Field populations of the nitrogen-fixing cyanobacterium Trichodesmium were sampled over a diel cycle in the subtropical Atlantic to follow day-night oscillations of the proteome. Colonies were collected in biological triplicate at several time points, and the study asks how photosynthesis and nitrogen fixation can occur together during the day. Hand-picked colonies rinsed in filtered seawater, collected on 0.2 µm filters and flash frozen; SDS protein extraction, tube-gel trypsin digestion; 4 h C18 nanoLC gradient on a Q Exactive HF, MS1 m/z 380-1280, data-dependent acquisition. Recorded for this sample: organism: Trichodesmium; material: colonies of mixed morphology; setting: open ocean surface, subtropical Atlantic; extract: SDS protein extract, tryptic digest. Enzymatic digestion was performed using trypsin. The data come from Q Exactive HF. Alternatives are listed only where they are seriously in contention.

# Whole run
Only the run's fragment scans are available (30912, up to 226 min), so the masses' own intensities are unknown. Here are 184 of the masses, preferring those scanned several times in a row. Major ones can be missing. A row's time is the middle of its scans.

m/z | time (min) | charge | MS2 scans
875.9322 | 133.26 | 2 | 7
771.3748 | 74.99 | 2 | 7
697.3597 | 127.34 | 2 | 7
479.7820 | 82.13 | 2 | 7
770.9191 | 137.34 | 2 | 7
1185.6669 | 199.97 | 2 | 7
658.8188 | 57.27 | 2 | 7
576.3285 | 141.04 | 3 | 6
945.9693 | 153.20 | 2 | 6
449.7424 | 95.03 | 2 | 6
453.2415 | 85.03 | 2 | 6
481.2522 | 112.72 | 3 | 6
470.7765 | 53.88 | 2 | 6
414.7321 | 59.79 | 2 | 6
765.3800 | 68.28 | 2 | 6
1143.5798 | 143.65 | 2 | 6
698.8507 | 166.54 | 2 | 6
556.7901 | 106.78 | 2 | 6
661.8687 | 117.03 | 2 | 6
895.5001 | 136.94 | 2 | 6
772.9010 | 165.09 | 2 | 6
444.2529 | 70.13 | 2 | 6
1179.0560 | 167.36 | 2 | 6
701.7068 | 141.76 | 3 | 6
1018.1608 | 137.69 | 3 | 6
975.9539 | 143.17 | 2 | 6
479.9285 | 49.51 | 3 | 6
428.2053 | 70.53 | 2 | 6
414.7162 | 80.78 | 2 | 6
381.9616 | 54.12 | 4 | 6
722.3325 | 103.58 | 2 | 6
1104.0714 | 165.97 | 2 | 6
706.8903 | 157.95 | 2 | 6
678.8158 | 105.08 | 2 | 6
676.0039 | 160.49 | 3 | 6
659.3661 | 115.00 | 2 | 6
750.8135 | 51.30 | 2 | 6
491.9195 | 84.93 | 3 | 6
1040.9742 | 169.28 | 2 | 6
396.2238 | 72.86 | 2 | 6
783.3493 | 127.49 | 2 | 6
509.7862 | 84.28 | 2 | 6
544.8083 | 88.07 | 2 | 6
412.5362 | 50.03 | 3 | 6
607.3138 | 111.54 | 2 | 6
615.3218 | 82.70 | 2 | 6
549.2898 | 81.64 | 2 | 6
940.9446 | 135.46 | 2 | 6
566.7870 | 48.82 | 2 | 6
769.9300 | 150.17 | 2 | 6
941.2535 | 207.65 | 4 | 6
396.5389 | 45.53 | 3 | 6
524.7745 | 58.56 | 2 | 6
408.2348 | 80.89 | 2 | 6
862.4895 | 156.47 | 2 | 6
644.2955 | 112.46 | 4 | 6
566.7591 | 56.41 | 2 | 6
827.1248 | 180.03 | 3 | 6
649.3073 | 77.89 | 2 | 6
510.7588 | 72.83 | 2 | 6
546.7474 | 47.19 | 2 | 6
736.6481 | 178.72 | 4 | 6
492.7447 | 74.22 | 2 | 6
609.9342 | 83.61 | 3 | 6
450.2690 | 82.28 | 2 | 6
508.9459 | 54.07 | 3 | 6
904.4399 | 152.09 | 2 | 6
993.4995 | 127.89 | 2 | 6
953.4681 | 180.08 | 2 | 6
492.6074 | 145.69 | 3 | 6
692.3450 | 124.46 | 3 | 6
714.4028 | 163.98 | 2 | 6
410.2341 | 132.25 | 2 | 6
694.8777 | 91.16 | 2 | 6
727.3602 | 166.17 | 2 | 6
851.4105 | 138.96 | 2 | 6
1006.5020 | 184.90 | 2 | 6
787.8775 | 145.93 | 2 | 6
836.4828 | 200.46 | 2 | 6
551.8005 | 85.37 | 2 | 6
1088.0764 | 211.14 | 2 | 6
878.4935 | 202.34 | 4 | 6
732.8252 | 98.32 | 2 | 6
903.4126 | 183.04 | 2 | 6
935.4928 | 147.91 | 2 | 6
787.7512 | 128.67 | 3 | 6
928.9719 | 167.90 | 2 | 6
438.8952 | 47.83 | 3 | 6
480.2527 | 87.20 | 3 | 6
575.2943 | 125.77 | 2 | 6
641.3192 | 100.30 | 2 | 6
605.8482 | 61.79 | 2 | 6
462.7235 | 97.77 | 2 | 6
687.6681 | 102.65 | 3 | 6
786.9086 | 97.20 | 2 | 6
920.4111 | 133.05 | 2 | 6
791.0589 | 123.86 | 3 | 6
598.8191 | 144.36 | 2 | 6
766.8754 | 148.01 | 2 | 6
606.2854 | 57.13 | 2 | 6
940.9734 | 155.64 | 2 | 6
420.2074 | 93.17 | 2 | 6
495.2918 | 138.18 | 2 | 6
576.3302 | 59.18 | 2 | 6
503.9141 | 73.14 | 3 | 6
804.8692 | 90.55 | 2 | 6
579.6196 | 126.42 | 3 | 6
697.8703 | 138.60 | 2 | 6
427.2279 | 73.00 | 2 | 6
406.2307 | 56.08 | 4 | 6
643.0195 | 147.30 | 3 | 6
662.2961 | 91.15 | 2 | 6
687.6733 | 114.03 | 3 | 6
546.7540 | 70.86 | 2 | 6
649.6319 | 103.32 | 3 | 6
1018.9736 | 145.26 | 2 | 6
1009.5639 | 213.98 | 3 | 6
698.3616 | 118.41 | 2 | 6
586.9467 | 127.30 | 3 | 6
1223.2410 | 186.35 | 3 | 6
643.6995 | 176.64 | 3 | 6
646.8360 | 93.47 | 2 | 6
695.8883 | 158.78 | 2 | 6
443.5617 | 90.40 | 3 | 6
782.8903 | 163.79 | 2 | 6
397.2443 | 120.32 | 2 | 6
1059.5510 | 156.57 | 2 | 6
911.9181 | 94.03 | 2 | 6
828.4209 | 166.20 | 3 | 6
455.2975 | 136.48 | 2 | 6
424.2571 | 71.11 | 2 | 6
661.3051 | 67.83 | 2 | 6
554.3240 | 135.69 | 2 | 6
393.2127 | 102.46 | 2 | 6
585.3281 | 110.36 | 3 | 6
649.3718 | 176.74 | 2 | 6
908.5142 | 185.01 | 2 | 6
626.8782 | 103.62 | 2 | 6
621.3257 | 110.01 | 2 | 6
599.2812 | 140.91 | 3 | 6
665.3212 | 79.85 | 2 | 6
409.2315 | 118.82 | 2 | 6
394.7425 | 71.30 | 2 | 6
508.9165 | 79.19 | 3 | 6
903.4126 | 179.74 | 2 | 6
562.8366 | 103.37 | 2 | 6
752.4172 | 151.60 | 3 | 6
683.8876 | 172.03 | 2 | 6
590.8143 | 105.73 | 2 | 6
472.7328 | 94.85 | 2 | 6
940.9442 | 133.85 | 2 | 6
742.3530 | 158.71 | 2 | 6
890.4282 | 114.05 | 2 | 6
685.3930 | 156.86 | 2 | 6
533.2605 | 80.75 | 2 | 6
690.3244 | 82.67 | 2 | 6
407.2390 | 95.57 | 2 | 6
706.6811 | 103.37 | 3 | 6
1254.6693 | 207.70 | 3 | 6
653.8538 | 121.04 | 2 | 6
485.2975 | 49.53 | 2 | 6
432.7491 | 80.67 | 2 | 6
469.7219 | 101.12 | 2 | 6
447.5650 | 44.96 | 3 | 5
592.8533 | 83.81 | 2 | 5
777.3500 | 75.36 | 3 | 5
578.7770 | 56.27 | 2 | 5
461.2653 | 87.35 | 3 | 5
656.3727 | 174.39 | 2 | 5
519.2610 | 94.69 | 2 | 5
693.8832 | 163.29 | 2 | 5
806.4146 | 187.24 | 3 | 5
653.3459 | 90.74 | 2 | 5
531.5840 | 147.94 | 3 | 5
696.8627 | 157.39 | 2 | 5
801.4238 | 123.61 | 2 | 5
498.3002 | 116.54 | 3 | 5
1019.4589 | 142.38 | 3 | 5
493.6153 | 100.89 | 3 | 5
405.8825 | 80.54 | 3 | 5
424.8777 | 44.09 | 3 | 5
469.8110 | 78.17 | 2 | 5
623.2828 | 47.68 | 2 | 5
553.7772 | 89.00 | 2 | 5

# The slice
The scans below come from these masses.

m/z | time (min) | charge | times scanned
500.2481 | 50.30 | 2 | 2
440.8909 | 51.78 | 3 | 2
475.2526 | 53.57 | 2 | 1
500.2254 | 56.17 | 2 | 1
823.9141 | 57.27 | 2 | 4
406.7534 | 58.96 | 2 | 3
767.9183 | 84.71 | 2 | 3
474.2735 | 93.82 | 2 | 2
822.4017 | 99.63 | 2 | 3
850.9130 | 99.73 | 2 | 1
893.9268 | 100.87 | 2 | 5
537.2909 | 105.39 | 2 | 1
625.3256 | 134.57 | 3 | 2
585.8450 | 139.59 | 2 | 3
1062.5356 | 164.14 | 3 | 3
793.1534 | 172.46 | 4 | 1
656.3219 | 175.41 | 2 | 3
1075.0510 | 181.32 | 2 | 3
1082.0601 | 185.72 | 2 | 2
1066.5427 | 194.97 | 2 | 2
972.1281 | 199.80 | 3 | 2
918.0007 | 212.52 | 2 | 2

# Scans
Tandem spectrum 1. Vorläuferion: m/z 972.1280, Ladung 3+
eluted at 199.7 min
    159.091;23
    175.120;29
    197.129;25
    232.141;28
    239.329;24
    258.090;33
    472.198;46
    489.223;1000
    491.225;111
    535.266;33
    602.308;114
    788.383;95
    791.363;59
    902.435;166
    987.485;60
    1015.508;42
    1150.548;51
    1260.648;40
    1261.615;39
Matched peaks: y1 (175.120), y2 (232.141), y4 (489.223), y5 (602.308), y6 (788.383), y7 (902.435), y8 (1015.508), b7 (791.363), b9 (987.485), b10 (1150.548), y4-NH3 (472.198), internal PV (197.129), internal PC(cam) (258.090), immonium W (159.091)
Peptide call: EGVKN(deam)FDPVYLFDEGSTINWIPC(cam)GR, favoured, 80%; else something unlisted, outside chance, 20%

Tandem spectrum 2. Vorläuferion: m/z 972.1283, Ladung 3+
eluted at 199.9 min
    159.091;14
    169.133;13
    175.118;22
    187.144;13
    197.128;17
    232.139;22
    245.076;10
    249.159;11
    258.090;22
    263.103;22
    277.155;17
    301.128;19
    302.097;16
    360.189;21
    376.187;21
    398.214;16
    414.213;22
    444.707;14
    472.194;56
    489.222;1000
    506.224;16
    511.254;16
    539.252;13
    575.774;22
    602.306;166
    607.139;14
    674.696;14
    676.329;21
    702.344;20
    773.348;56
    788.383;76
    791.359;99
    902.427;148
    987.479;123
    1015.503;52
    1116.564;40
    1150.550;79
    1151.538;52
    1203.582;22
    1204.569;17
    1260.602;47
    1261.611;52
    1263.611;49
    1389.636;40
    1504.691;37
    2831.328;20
Matched peaks: y1 (175.118), y2 (232.139), y4 (489.222), y5 (602.306), y6 (788.383), y7 (902.427), y8 (1015.503), y9 (1116.564), y10 (1203.582), y11 (1260.602), y12 (1389.636), y13 (1504.691), b6 (676.329), b7 (791.359), b8^2 (444.707), b9 (987.479), b10 (1150.550), b10^2 (575.774), b11 (1263.611), y4-NH3 (472.194), b5-H2O (511.254), b7-H2O (773.348), b21-H2O^2 (1204.569), internal PV-CO (169.133), internal PV (197.128), internal DE (245.076), internal YL-CO (249.159), internal PC(cam) (258.090), internal N(deam)F (263.103), internal YL (277.155), internal NW (301.128), internal DEG (302.097), internal PVY (360.189), internal LFD (376.187), internal INW (414.213), internal KN(deam)FD (506.224), internal YLFD (539.252), immonium W (159.091), y11 isotope (1261.611)
Peptide call: EGVKN(deam)FDPVYLFDEGSTINWIPC(cam)GR, probable, 90%

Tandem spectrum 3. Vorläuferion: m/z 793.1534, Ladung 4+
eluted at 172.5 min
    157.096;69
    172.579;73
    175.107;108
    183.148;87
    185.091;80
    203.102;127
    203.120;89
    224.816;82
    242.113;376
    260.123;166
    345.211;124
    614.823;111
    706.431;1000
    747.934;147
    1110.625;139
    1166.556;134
Matched peaks: y6 (706.431), y10 (1110.625), b2 (203.102), b3 (260.123), y6-NH3^2 (345.211), b2-H2O (185.091), b3-H2O (242.113), a2 (175.107), internal GV (157.096)
Peptide call: TTGIVMDSGDGVSHTVPIYEGYALPHAILR, uncertain, 60%; else something unlisted, uncertain, 40%

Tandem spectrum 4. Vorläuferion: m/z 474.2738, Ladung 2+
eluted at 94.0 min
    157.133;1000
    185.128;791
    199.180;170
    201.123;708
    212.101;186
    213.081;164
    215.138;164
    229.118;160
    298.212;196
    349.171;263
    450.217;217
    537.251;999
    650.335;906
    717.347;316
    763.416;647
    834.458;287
Matched peaks: y3 (349.171), y4 (450.217), y5 (537.251), y6 (650.335), y7 (763.416), y8 (834.458), b2 (185.128), b3 (298.212), a2 (157.133), internal LS (201.123)
Peptide call: LALLSTSDK, secure, 99%

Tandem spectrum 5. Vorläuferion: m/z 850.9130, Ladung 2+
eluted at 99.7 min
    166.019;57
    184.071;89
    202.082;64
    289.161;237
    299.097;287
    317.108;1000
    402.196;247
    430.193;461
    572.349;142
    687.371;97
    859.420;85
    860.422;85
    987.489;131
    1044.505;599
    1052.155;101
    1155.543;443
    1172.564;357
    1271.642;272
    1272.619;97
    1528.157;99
Matched peaks: y3 (289.161), y6 (572.349), y7 (687.371), y9 (859.420), y11 (987.489), y12 (1044.505), y13 (1172.564), y14 (1271.642), b2 (202.082), b3 (317.108), b4 (430.193), y13-NH3 (1155.543), b2-H2O (184.071), b3-H2O (299.097), a4 (402.196), y9 isotope (860.422)
Peptide call: (cam)-GSDLVQGGAGDDVALGGR, favoured, 70%; else something unlisted, outside chance, 30%

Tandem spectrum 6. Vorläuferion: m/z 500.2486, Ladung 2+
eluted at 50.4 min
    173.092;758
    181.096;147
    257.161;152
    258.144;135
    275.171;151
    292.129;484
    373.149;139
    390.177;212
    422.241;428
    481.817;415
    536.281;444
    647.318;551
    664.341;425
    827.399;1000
Matched peaks: y2 (275.171), y3 (422.241), y4 (536.281), y5 (664.341), y6 (827.399), b2 (173.092), y2-H2O (257.161), y2-NH3 (258.144), y5-NH3 (647.318), internal YQ (292.129), internal QNF (390.177)
Peptide call: TAYQNFQK, secure, 99%

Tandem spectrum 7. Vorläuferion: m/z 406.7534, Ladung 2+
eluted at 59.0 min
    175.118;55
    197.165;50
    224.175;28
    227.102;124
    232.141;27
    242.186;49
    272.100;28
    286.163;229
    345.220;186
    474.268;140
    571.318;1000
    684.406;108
Matched peaks: y1 (175.118), y2 (232.141), y3 (345.220), y4 (474.268), y5 (571.318), y5^2 (286.163), y6 (684.406), b2 (242.186), b2-H2O (224.175), internal PE (227.102)
Peptide call: KLPEIGR, secure, 99%

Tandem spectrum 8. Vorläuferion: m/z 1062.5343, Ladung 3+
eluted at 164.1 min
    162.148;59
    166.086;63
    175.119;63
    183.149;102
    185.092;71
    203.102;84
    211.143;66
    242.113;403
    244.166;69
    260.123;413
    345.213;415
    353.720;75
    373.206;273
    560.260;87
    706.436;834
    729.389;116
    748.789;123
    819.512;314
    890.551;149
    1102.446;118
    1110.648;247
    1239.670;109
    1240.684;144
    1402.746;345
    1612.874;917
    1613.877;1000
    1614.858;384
Matched peaks: y1 (175.119), y6 (706.436), y6^2 (353.720), y7 (819.512), y8 (890.551), y10 (1110.648), y11 (1239.670), y12 (1402.746), y14 (1612.874), b2 (203.102), b3 (260.123), b4 (373.206), y6-NH3^2 (345.213), b2-H2O (185.092), b3-H2O (242.113), internal PI-CO (183.149), internal PI (211.143), y11 isotope (1240.684), y14 isotope (1613.877)
Peptide call: TTGIVM(ox)DSGDGVSHTVPIYEGYALPHAILR, probable, 90%

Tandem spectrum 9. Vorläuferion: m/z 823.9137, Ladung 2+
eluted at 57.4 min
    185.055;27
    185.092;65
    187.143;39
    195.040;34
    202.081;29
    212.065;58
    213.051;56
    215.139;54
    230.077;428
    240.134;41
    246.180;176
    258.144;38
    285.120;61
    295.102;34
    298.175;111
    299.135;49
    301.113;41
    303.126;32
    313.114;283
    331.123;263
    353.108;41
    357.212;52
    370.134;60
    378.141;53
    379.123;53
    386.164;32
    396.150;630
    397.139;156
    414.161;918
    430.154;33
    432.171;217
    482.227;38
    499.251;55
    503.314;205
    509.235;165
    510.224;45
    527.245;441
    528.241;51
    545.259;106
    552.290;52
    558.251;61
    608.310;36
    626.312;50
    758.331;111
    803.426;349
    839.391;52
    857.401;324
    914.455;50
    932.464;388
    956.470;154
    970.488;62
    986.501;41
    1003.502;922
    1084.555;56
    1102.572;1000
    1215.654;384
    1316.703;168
Matched peaks: y2 (246.180), y4 (503.314), y7 (803.426), y8 (932.464), y9 (1003.502), y10 (1102.572), y11 (1215.654), y12 (1316.703), b2 (230.077), b3 (331.123), b4 (432.171), b5 (545.259), y3-H2O (357.212), y8-H2O (914.455), y10-H2O (1084.555), b2-H2O (212.065), b2-NH3 (213.051), b3-H2O (313.114), b4-H2O (414.161), b5-H2O (527.245), b6-H2O (626.312), a2 (202.081), a3 (303.126), internal TI-CO (187.143), internal TI (215.139), internal EK-H2O (240.134), internal EK (258.144), internal EGN (301.113), internal EGNE (430.154)
Peptide call: DNTTIVAEGNEKEVK, secure, 99%

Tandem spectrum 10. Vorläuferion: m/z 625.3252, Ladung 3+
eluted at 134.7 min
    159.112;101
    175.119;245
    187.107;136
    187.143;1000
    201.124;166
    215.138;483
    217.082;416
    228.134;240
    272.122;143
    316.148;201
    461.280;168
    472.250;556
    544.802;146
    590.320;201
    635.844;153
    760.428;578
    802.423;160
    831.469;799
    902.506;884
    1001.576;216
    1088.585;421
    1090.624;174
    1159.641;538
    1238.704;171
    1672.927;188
Matched peaks: y1 (175.119), y4 (461.280), y5 (590.320), y7 (760.428), y8 (831.469), y9 (902.506), y10 (1001.576), y11 (1088.585), y11^2 (544.802), y12 (1159.641), b3 (272.122), y13-NH3^2 (635.844), internal VS-CO (159.112), internal VS (187.107), internal SE (217.082), internal VQ (228.134), internal VSE (316.148)
Peptide call: GDVSEVQASVAAGIESAKR, secure, 99%

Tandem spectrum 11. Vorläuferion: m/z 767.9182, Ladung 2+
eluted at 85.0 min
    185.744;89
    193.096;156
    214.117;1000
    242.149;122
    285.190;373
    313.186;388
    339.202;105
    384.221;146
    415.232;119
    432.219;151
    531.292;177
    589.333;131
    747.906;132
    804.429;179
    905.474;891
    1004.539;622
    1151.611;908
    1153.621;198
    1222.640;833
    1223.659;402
Matched peaks: y5 (589.333), y7 (804.429), y8 (905.474), y9 (1004.539), y10 (1151.611), y11 (1222.640), b3 (214.117), b4 (313.186), b5 (384.221), b6 (531.292), a4 (285.190), internal AAV (242.149)
Peptide call: AAAVAFVTNTASQRK, secure, 99%

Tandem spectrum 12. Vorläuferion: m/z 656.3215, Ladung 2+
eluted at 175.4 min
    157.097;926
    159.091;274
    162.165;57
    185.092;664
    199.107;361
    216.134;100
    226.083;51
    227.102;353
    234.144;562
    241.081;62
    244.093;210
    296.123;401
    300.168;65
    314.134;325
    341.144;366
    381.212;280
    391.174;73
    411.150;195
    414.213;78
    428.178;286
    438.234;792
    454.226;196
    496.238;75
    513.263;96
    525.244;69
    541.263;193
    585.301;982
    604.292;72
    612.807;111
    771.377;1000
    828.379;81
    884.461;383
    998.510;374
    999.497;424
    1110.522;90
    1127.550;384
Matched peaks: y2 (234.144), y3 (381.212), y4 (438.234), y5 (585.301), y6 (771.377), y7 (884.461), y8 (998.510), y9 (1127.550), y10^2 (612.807), b2 (185.092), b3 (314.134), b4 (428.178), b5 (541.263), y2-H2O (216.134), y9-NH3 (1110.522), y10-NH3^2 (604.292), b3-H2O (296.123), b4-NH3 (411.150), a2 (157.097), a5 (513.263), internal PQ(deam)-CO (199.107), internal PQ(deam) (227.102), internal Q(deam)N (244.093), internal LW (300.168), internal PQ(deam)N (341.144), internal WFG (391.174), internal NLW (414.213), internal PQ(deam)NL (454.226), immonium W (159.091)
Peptide call: SPQ(deam)NLWFGFSK, probable, 95%

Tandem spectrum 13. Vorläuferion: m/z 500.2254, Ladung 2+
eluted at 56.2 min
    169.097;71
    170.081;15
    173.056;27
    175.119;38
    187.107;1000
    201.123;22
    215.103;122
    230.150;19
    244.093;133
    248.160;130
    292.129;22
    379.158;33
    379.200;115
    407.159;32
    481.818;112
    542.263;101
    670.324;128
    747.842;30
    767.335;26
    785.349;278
Matched peaks: y2 (248.160), y3 (379.200), y4 (542.263), y6 (670.324), y7 (785.349), b2 (215.103), y2-H2O (230.150), y7-H2O (767.335), a2 (187.107), internal DG (173.056), internal DGA (244.093), internal GAY (292.129), internal DGAY (407.159)
Peptide call: DVDGAYMTK, probable, 90%

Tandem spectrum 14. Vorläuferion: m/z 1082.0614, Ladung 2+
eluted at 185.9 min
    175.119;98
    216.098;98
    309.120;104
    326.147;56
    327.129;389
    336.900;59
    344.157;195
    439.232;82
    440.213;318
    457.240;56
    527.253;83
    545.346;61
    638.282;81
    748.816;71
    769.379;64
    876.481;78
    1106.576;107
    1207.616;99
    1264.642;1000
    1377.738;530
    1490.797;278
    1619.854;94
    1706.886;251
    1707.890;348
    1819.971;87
Matched peaks: no assignments
Peptide call: unknown

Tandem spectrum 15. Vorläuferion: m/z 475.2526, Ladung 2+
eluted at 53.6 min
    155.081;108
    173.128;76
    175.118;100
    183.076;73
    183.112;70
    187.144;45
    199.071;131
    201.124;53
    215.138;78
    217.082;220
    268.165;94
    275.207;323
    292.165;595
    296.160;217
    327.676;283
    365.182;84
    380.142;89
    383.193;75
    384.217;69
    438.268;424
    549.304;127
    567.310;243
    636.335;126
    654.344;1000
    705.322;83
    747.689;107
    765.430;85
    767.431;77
Matched peaks: y2 (275.207), y3 (438.268), y4 (567.310), y5 (654.344), y5^2 (327.676), y6 (767.431), y6^2 (384.217), b2 (183.076), b3 (296.160), b4 (383.193), y4-H2O (549.304), y5-H2O (636.335), b4-H2O (365.182), a2 (155.081), a3 (268.165), internal LS-CO (173.128), internal LS-H2O (183.112), internal SE-H2O (199.071), internal LS (201.124), internal SE (217.082), internal YK (292.165), internal SEY (380.142)
Peptide call: (pyro)-QALSEYKK, secure, 99%

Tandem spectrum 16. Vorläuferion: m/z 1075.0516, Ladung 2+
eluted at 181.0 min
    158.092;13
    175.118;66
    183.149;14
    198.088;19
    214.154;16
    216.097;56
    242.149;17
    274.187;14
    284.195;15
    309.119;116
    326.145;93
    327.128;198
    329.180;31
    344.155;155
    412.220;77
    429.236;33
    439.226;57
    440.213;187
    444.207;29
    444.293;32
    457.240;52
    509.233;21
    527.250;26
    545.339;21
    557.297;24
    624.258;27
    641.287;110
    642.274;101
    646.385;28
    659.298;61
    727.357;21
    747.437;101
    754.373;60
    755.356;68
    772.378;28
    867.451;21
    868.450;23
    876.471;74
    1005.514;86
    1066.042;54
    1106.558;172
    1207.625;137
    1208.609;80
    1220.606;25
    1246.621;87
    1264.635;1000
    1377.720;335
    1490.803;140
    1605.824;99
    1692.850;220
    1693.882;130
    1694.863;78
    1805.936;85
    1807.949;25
Matched peaks: y1 (175.118), y2 (274.187), y4 (444.293), y5 (545.339), y6 (646.385), y7 (747.437), y8 (876.471), y9 (1005.514), y10 (1106.558), y11 (1207.625), y12 (1264.635), y13 (1377.720), y14 (1490.803), y15 (1605.824), y16 (1692.850), y17 (1805.936), b2 (216.097), b3 (344.155), b4 (457.240), b6 (659.298), b7 (772.378), y1-NH3 (158.092), y12-H2O (1246.621), b2-H2O (198.088), b3-H2O (326.145), b3-NH3 (327.128), b4-H2O (439.226), b4-NH3 (440.213), b5-NH3 (527.250), b6-H2O (641.287), b6-NH3 (642.274), b7-H2O (754.373), b7-NH3 (755.356), b8-H2O (867.451), b8-NH3 (868.450), parent-H2O^2 (1066.042), internal QL-CO (214.154), internal QL (242.149), internal LIG (284.195), internal SQL (329.180), internal LSDL (429.236), internal QLSD (444.207)
Peptide call: QSQLSDLIGTTEETTTGIVR, secure, 99%

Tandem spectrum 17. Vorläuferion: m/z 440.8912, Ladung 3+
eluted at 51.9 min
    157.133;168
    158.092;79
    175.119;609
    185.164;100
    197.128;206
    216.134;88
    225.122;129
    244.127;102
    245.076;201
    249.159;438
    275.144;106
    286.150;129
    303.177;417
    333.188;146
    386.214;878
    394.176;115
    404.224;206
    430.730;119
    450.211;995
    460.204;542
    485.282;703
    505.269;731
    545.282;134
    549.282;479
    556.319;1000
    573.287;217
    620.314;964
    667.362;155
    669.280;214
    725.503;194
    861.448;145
Matched peaks: y1 (175.119), y2 (303.177), y3 (450.211), y4 (549.282), y4^2 (275.144), y5 (620.314), y7 (861.448), b2 (216.134), b4 (460.204), b5 (573.287), y1-NH3 (158.092), y2-NH3 (286.150), y3-CH4SO (386.214), y4-CH4SO (485.282), y5-CH4SO (556.319), internal KD (244.127), internal DE (245.076)
Peptide call: SKDELQAVM(ox)QR, secure, 99%

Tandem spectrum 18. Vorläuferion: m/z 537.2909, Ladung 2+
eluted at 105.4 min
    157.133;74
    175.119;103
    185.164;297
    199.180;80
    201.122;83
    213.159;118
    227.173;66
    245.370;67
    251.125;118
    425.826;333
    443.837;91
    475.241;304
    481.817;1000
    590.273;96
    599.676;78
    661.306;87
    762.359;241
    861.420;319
Matched peaks: y1 (175.119), y4 (475.241), y5 (590.273), y6 (661.306), y7 (762.359), y8 (861.420), b2 (213.159), a2 (185.164), internal VT (201.122)
Peptide call: LVVTADGGWR, secure, 99%

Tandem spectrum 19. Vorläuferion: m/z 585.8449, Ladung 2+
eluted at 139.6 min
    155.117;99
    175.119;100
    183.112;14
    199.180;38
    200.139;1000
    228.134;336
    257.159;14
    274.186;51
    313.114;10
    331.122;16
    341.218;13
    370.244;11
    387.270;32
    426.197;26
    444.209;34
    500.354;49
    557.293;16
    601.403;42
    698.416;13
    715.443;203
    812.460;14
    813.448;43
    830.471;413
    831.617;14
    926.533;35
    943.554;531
Matched peaks: y1 (175.119), y2 (274.186), y3 (387.270), y4 (500.354), y6 (715.443), y7 (830.471), y8 (943.554), b2 (228.134), b3 (341.218), b5 (557.293), y2-NH3 (257.159), y3-NH3 (370.244), y6-NH3 (698.416), y7-H2O (812.460), y7-NH3 (813.448), y8-NH3 (926.533), a2 (200.139), internal DTN-H2O (313.114), internal DTN (331.122), internal LDTN (444.209)
Peptide call: (cam)-IGLDTNILVR, favoured, 70%; else something unlisted, outside chance, 30%

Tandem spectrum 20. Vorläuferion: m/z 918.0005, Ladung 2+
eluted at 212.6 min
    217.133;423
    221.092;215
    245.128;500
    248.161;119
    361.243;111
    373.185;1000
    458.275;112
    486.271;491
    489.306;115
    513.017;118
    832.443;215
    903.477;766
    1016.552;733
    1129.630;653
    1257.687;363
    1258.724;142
Matched peaks: no assignments
Peptide call: no reliable match

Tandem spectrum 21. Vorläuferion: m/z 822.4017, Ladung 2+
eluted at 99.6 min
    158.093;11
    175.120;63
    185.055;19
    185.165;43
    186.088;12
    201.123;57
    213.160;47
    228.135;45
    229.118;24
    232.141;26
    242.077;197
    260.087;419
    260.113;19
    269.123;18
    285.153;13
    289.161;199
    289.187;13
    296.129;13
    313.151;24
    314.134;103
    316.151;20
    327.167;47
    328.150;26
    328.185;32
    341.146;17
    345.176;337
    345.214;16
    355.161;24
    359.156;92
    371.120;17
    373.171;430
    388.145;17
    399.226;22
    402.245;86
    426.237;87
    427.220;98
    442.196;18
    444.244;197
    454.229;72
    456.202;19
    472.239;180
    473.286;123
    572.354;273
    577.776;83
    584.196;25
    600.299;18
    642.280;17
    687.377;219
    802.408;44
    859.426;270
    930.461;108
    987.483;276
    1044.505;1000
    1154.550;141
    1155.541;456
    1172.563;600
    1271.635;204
Matched peaks: y1 (175.120), y2 (232.141), y3 (289.161), y4 (402.245), y5 (473.286), y6 (572.354), y7 (687.377), y8 (802.408), y9 (859.426), y10 (930.461), y11 (987.483), y12 (1044.505), y13 (1172.563), y14 (1271.635), b3 (260.087), b4 (373.171), b5 (472.239), b6 (600.299), y1-NH3 (158.093), y13-H2O (1154.550), y13-NH3 (1155.541), y13-H2O^2 (577.776), b3-H2O (242.077), b4-H2O (355.161), b5-H2O (454.229), a4 (345.176), a5 (444.244), internal LV-CO (185.165), internal QG (186.088), internal DL-CO (201.123), internal LV (213.160), internal VQ (228.135), internal DL (229.118), internal VQG (285.153), internal SDL (316.151), internal DLV (328.185), internal DVAL (399.226)
Peptide call: GSDLVQGGAGDDVALGGR, secure, 99%

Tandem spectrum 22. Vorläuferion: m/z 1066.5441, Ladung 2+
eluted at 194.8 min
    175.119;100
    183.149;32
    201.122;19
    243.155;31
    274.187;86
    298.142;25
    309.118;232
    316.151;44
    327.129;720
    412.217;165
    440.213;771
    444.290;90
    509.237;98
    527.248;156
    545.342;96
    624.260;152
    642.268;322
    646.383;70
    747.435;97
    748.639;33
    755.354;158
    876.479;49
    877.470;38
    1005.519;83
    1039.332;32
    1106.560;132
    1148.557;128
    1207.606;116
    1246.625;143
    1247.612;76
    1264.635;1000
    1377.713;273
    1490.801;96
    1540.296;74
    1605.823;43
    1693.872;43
Relative to scan 16, this peptide measures about 17.01 Da lighter. The peaks in common include that scan's y8, y9, y10, y11, y12, y13, y14 and y15. Moved by the same mass: scan 16's b6 to 642.268, b7 to 755.354.
Matched peaks: y1 (175.119), y2 (274.187), y4 (444.290), y5 (545.342), y6 (646.383), y7 (747.435), y8 (876.479), y9 (1005.519), y10 (1106.560), y11 (1207.606), y12 (1264.635), y13 (1377.713), y14 (1490.801), y15 (1605.823), b3 (327.129), b4 (440.213), b5 (527.248), b6 (642.268), b7 (755.354), y12-H2O (1246.625), y12-NH3 (1247.612), b3-H2O (309.118), b5-H2O (509.237), b6-H2O (624.260), a4 (412.217), internal LS (201.122), internal LSD (316.151)
Peptide call: (pyro)-QSQLSDLIGTTEETTTGIVR, secure, 99%

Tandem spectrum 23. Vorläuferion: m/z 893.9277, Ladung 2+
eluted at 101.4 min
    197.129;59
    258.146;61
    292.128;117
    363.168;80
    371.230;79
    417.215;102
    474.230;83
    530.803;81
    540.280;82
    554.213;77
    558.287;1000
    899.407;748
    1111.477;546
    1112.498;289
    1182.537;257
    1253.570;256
Matched peaks: y5 (558.287), y8 (899.407), y10 (1111.477), y11 (1182.537), y12 (1253.570), b4 (371.230), y5-H2O (540.280), b2-H2O (197.129), internal TVG (258.146), internal GYA (292.128), internal GYAA (363.168), internal PDPED (554.213)
Peptide call: LTVGYAAPDPEDPQEGK, probable, 90%

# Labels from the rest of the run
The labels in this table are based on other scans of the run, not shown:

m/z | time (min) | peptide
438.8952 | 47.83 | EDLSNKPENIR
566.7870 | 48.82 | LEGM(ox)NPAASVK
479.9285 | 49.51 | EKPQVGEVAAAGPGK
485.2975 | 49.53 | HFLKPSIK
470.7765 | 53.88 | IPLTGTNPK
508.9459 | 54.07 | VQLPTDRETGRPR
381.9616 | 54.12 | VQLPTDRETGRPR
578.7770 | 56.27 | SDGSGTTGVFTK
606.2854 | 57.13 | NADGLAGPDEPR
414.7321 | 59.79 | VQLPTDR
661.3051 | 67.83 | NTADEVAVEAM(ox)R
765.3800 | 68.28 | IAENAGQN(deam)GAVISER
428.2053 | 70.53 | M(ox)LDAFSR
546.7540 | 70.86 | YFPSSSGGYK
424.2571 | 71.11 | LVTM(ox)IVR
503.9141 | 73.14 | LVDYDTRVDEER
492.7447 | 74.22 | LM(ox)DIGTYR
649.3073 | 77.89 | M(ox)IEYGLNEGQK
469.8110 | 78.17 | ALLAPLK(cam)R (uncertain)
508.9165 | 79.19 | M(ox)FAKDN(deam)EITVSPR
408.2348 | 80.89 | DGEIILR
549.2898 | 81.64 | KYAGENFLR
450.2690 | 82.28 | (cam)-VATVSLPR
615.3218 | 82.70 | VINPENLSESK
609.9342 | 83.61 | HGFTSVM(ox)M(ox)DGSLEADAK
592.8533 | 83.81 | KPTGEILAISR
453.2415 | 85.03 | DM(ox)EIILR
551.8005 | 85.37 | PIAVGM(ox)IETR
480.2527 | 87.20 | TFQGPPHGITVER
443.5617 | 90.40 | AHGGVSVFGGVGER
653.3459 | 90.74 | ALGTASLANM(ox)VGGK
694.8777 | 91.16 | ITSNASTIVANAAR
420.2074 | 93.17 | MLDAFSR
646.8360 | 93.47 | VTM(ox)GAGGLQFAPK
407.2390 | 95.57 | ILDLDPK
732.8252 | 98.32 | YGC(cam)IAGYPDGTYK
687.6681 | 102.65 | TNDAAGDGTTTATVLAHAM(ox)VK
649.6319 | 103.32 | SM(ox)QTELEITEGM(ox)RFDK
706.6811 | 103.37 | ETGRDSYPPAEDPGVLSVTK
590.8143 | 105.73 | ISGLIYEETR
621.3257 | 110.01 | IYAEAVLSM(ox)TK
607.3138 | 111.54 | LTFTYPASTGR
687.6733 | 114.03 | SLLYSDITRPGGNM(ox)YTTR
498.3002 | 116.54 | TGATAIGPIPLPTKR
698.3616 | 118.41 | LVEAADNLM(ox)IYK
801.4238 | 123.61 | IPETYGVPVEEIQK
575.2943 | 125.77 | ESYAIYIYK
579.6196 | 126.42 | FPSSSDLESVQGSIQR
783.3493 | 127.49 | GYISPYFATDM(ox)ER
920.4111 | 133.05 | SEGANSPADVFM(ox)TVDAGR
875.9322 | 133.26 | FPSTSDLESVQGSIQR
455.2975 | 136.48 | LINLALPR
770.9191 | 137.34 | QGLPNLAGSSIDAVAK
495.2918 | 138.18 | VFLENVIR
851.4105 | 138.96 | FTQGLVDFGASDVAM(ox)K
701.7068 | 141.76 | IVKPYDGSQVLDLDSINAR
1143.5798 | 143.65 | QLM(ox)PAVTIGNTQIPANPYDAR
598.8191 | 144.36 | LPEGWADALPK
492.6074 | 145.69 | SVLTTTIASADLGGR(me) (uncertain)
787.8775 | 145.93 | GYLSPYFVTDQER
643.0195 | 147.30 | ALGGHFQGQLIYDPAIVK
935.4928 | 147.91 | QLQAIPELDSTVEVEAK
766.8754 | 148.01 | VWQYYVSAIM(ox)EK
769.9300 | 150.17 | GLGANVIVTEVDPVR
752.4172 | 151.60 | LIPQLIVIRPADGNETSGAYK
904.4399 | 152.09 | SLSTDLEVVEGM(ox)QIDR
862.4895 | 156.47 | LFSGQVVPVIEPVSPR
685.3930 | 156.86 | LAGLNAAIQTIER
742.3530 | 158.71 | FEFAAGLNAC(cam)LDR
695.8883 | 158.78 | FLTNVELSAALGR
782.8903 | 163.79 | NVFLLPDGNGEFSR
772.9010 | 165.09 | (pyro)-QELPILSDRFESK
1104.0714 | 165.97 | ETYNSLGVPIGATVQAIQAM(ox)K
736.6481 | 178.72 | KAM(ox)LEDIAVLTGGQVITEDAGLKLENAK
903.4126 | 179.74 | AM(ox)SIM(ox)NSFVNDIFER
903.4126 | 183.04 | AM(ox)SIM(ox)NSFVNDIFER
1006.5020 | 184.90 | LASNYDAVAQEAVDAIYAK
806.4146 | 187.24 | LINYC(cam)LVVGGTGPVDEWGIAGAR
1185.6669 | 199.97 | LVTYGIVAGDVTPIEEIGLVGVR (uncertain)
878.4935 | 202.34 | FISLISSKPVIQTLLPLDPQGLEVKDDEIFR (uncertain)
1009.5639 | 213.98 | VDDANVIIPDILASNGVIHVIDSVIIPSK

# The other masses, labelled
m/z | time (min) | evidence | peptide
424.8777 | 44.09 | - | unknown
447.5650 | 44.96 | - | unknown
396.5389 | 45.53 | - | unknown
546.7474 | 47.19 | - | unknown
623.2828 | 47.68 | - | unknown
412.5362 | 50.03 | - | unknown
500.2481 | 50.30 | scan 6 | TAYQNFQK
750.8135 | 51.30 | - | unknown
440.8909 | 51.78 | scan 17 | SKDELQAVM(ox)QR
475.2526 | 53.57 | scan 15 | (pyro)-QALSEYKK
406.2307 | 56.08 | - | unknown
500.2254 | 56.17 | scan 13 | DVDGAYMTK
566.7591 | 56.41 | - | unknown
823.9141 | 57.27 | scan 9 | DNTTIVAEGNEKEVK
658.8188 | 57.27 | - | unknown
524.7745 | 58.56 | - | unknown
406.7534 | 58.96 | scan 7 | KLPEIGR
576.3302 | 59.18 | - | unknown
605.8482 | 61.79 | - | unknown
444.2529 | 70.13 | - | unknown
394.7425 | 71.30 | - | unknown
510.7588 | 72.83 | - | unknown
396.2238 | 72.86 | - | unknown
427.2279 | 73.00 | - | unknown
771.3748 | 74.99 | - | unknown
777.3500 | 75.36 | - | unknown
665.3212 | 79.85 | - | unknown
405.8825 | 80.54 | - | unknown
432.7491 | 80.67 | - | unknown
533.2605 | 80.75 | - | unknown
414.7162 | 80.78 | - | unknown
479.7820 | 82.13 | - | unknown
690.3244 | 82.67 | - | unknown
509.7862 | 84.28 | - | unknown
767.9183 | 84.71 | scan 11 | AAAVAFVTNTASQRK
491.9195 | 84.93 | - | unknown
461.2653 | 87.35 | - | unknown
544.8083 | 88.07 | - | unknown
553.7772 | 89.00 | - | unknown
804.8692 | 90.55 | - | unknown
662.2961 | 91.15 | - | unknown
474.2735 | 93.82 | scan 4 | LALLSTSDK
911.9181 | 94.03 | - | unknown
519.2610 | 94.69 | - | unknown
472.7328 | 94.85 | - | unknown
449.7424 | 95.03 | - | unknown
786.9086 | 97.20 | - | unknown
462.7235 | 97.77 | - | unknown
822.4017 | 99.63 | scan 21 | GSDLVQGGAGDDVALGGR
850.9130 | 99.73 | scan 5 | (cam)-GSDLVQGGAGDDVALGGR (uncertain)
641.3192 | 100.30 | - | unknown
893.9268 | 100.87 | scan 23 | LTVGYAAPDPEDPQEGK
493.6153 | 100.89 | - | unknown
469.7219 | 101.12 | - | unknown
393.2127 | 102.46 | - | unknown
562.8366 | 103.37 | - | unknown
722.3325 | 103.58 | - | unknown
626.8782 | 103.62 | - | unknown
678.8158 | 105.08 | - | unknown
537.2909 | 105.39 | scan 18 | LVVTADGGWR
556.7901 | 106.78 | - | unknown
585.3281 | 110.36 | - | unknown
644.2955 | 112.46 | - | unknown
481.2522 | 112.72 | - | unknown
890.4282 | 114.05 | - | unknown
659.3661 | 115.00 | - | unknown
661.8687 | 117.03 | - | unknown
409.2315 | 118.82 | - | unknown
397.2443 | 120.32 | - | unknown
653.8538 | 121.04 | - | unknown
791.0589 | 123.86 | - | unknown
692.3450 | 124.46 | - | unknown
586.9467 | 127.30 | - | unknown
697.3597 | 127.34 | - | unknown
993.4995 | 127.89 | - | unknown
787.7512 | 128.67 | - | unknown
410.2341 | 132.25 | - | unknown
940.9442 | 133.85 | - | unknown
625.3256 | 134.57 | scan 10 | GDVSEVQASVAAGIESAKR
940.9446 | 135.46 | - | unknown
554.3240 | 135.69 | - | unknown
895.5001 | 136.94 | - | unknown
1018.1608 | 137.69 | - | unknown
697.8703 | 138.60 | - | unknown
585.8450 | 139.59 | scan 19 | (cam)-IGLDTNILVR (uncertain)
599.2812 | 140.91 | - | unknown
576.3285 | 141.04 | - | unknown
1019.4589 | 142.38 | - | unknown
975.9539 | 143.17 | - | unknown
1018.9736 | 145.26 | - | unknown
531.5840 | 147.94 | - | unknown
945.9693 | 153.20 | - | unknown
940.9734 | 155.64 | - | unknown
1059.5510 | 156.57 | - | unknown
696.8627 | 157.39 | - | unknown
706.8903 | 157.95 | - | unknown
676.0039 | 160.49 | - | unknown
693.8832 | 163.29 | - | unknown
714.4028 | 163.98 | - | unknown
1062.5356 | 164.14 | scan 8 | TTGIVM(ox)DSGDGVSHTVPIYEGYALPHAILR
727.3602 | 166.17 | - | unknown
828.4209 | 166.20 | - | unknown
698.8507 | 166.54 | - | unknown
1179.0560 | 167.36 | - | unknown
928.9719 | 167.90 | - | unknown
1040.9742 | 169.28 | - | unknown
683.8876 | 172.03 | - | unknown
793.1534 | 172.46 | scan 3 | TTGIVMDSGDGVSHTVPIYEGYALPHAILR (uncertain)
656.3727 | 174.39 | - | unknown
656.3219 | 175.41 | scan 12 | SPQ(deam)NLWFGFSK
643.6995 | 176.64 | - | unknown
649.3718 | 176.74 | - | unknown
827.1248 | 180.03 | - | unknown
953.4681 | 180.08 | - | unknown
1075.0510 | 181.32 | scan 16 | QSQLSDLIGTTEETTTGIVR
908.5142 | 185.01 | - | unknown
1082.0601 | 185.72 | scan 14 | unknown
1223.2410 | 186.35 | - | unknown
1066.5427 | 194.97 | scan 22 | (pyro)-QSQLSDLIGTTEETTTGIVR
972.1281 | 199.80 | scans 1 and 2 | EGVKN(deam)FDPVYLFDEGSTINWIPC(cam)GR
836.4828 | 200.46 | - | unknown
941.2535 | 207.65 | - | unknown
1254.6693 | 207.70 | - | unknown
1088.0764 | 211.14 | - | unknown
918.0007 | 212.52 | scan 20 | unknown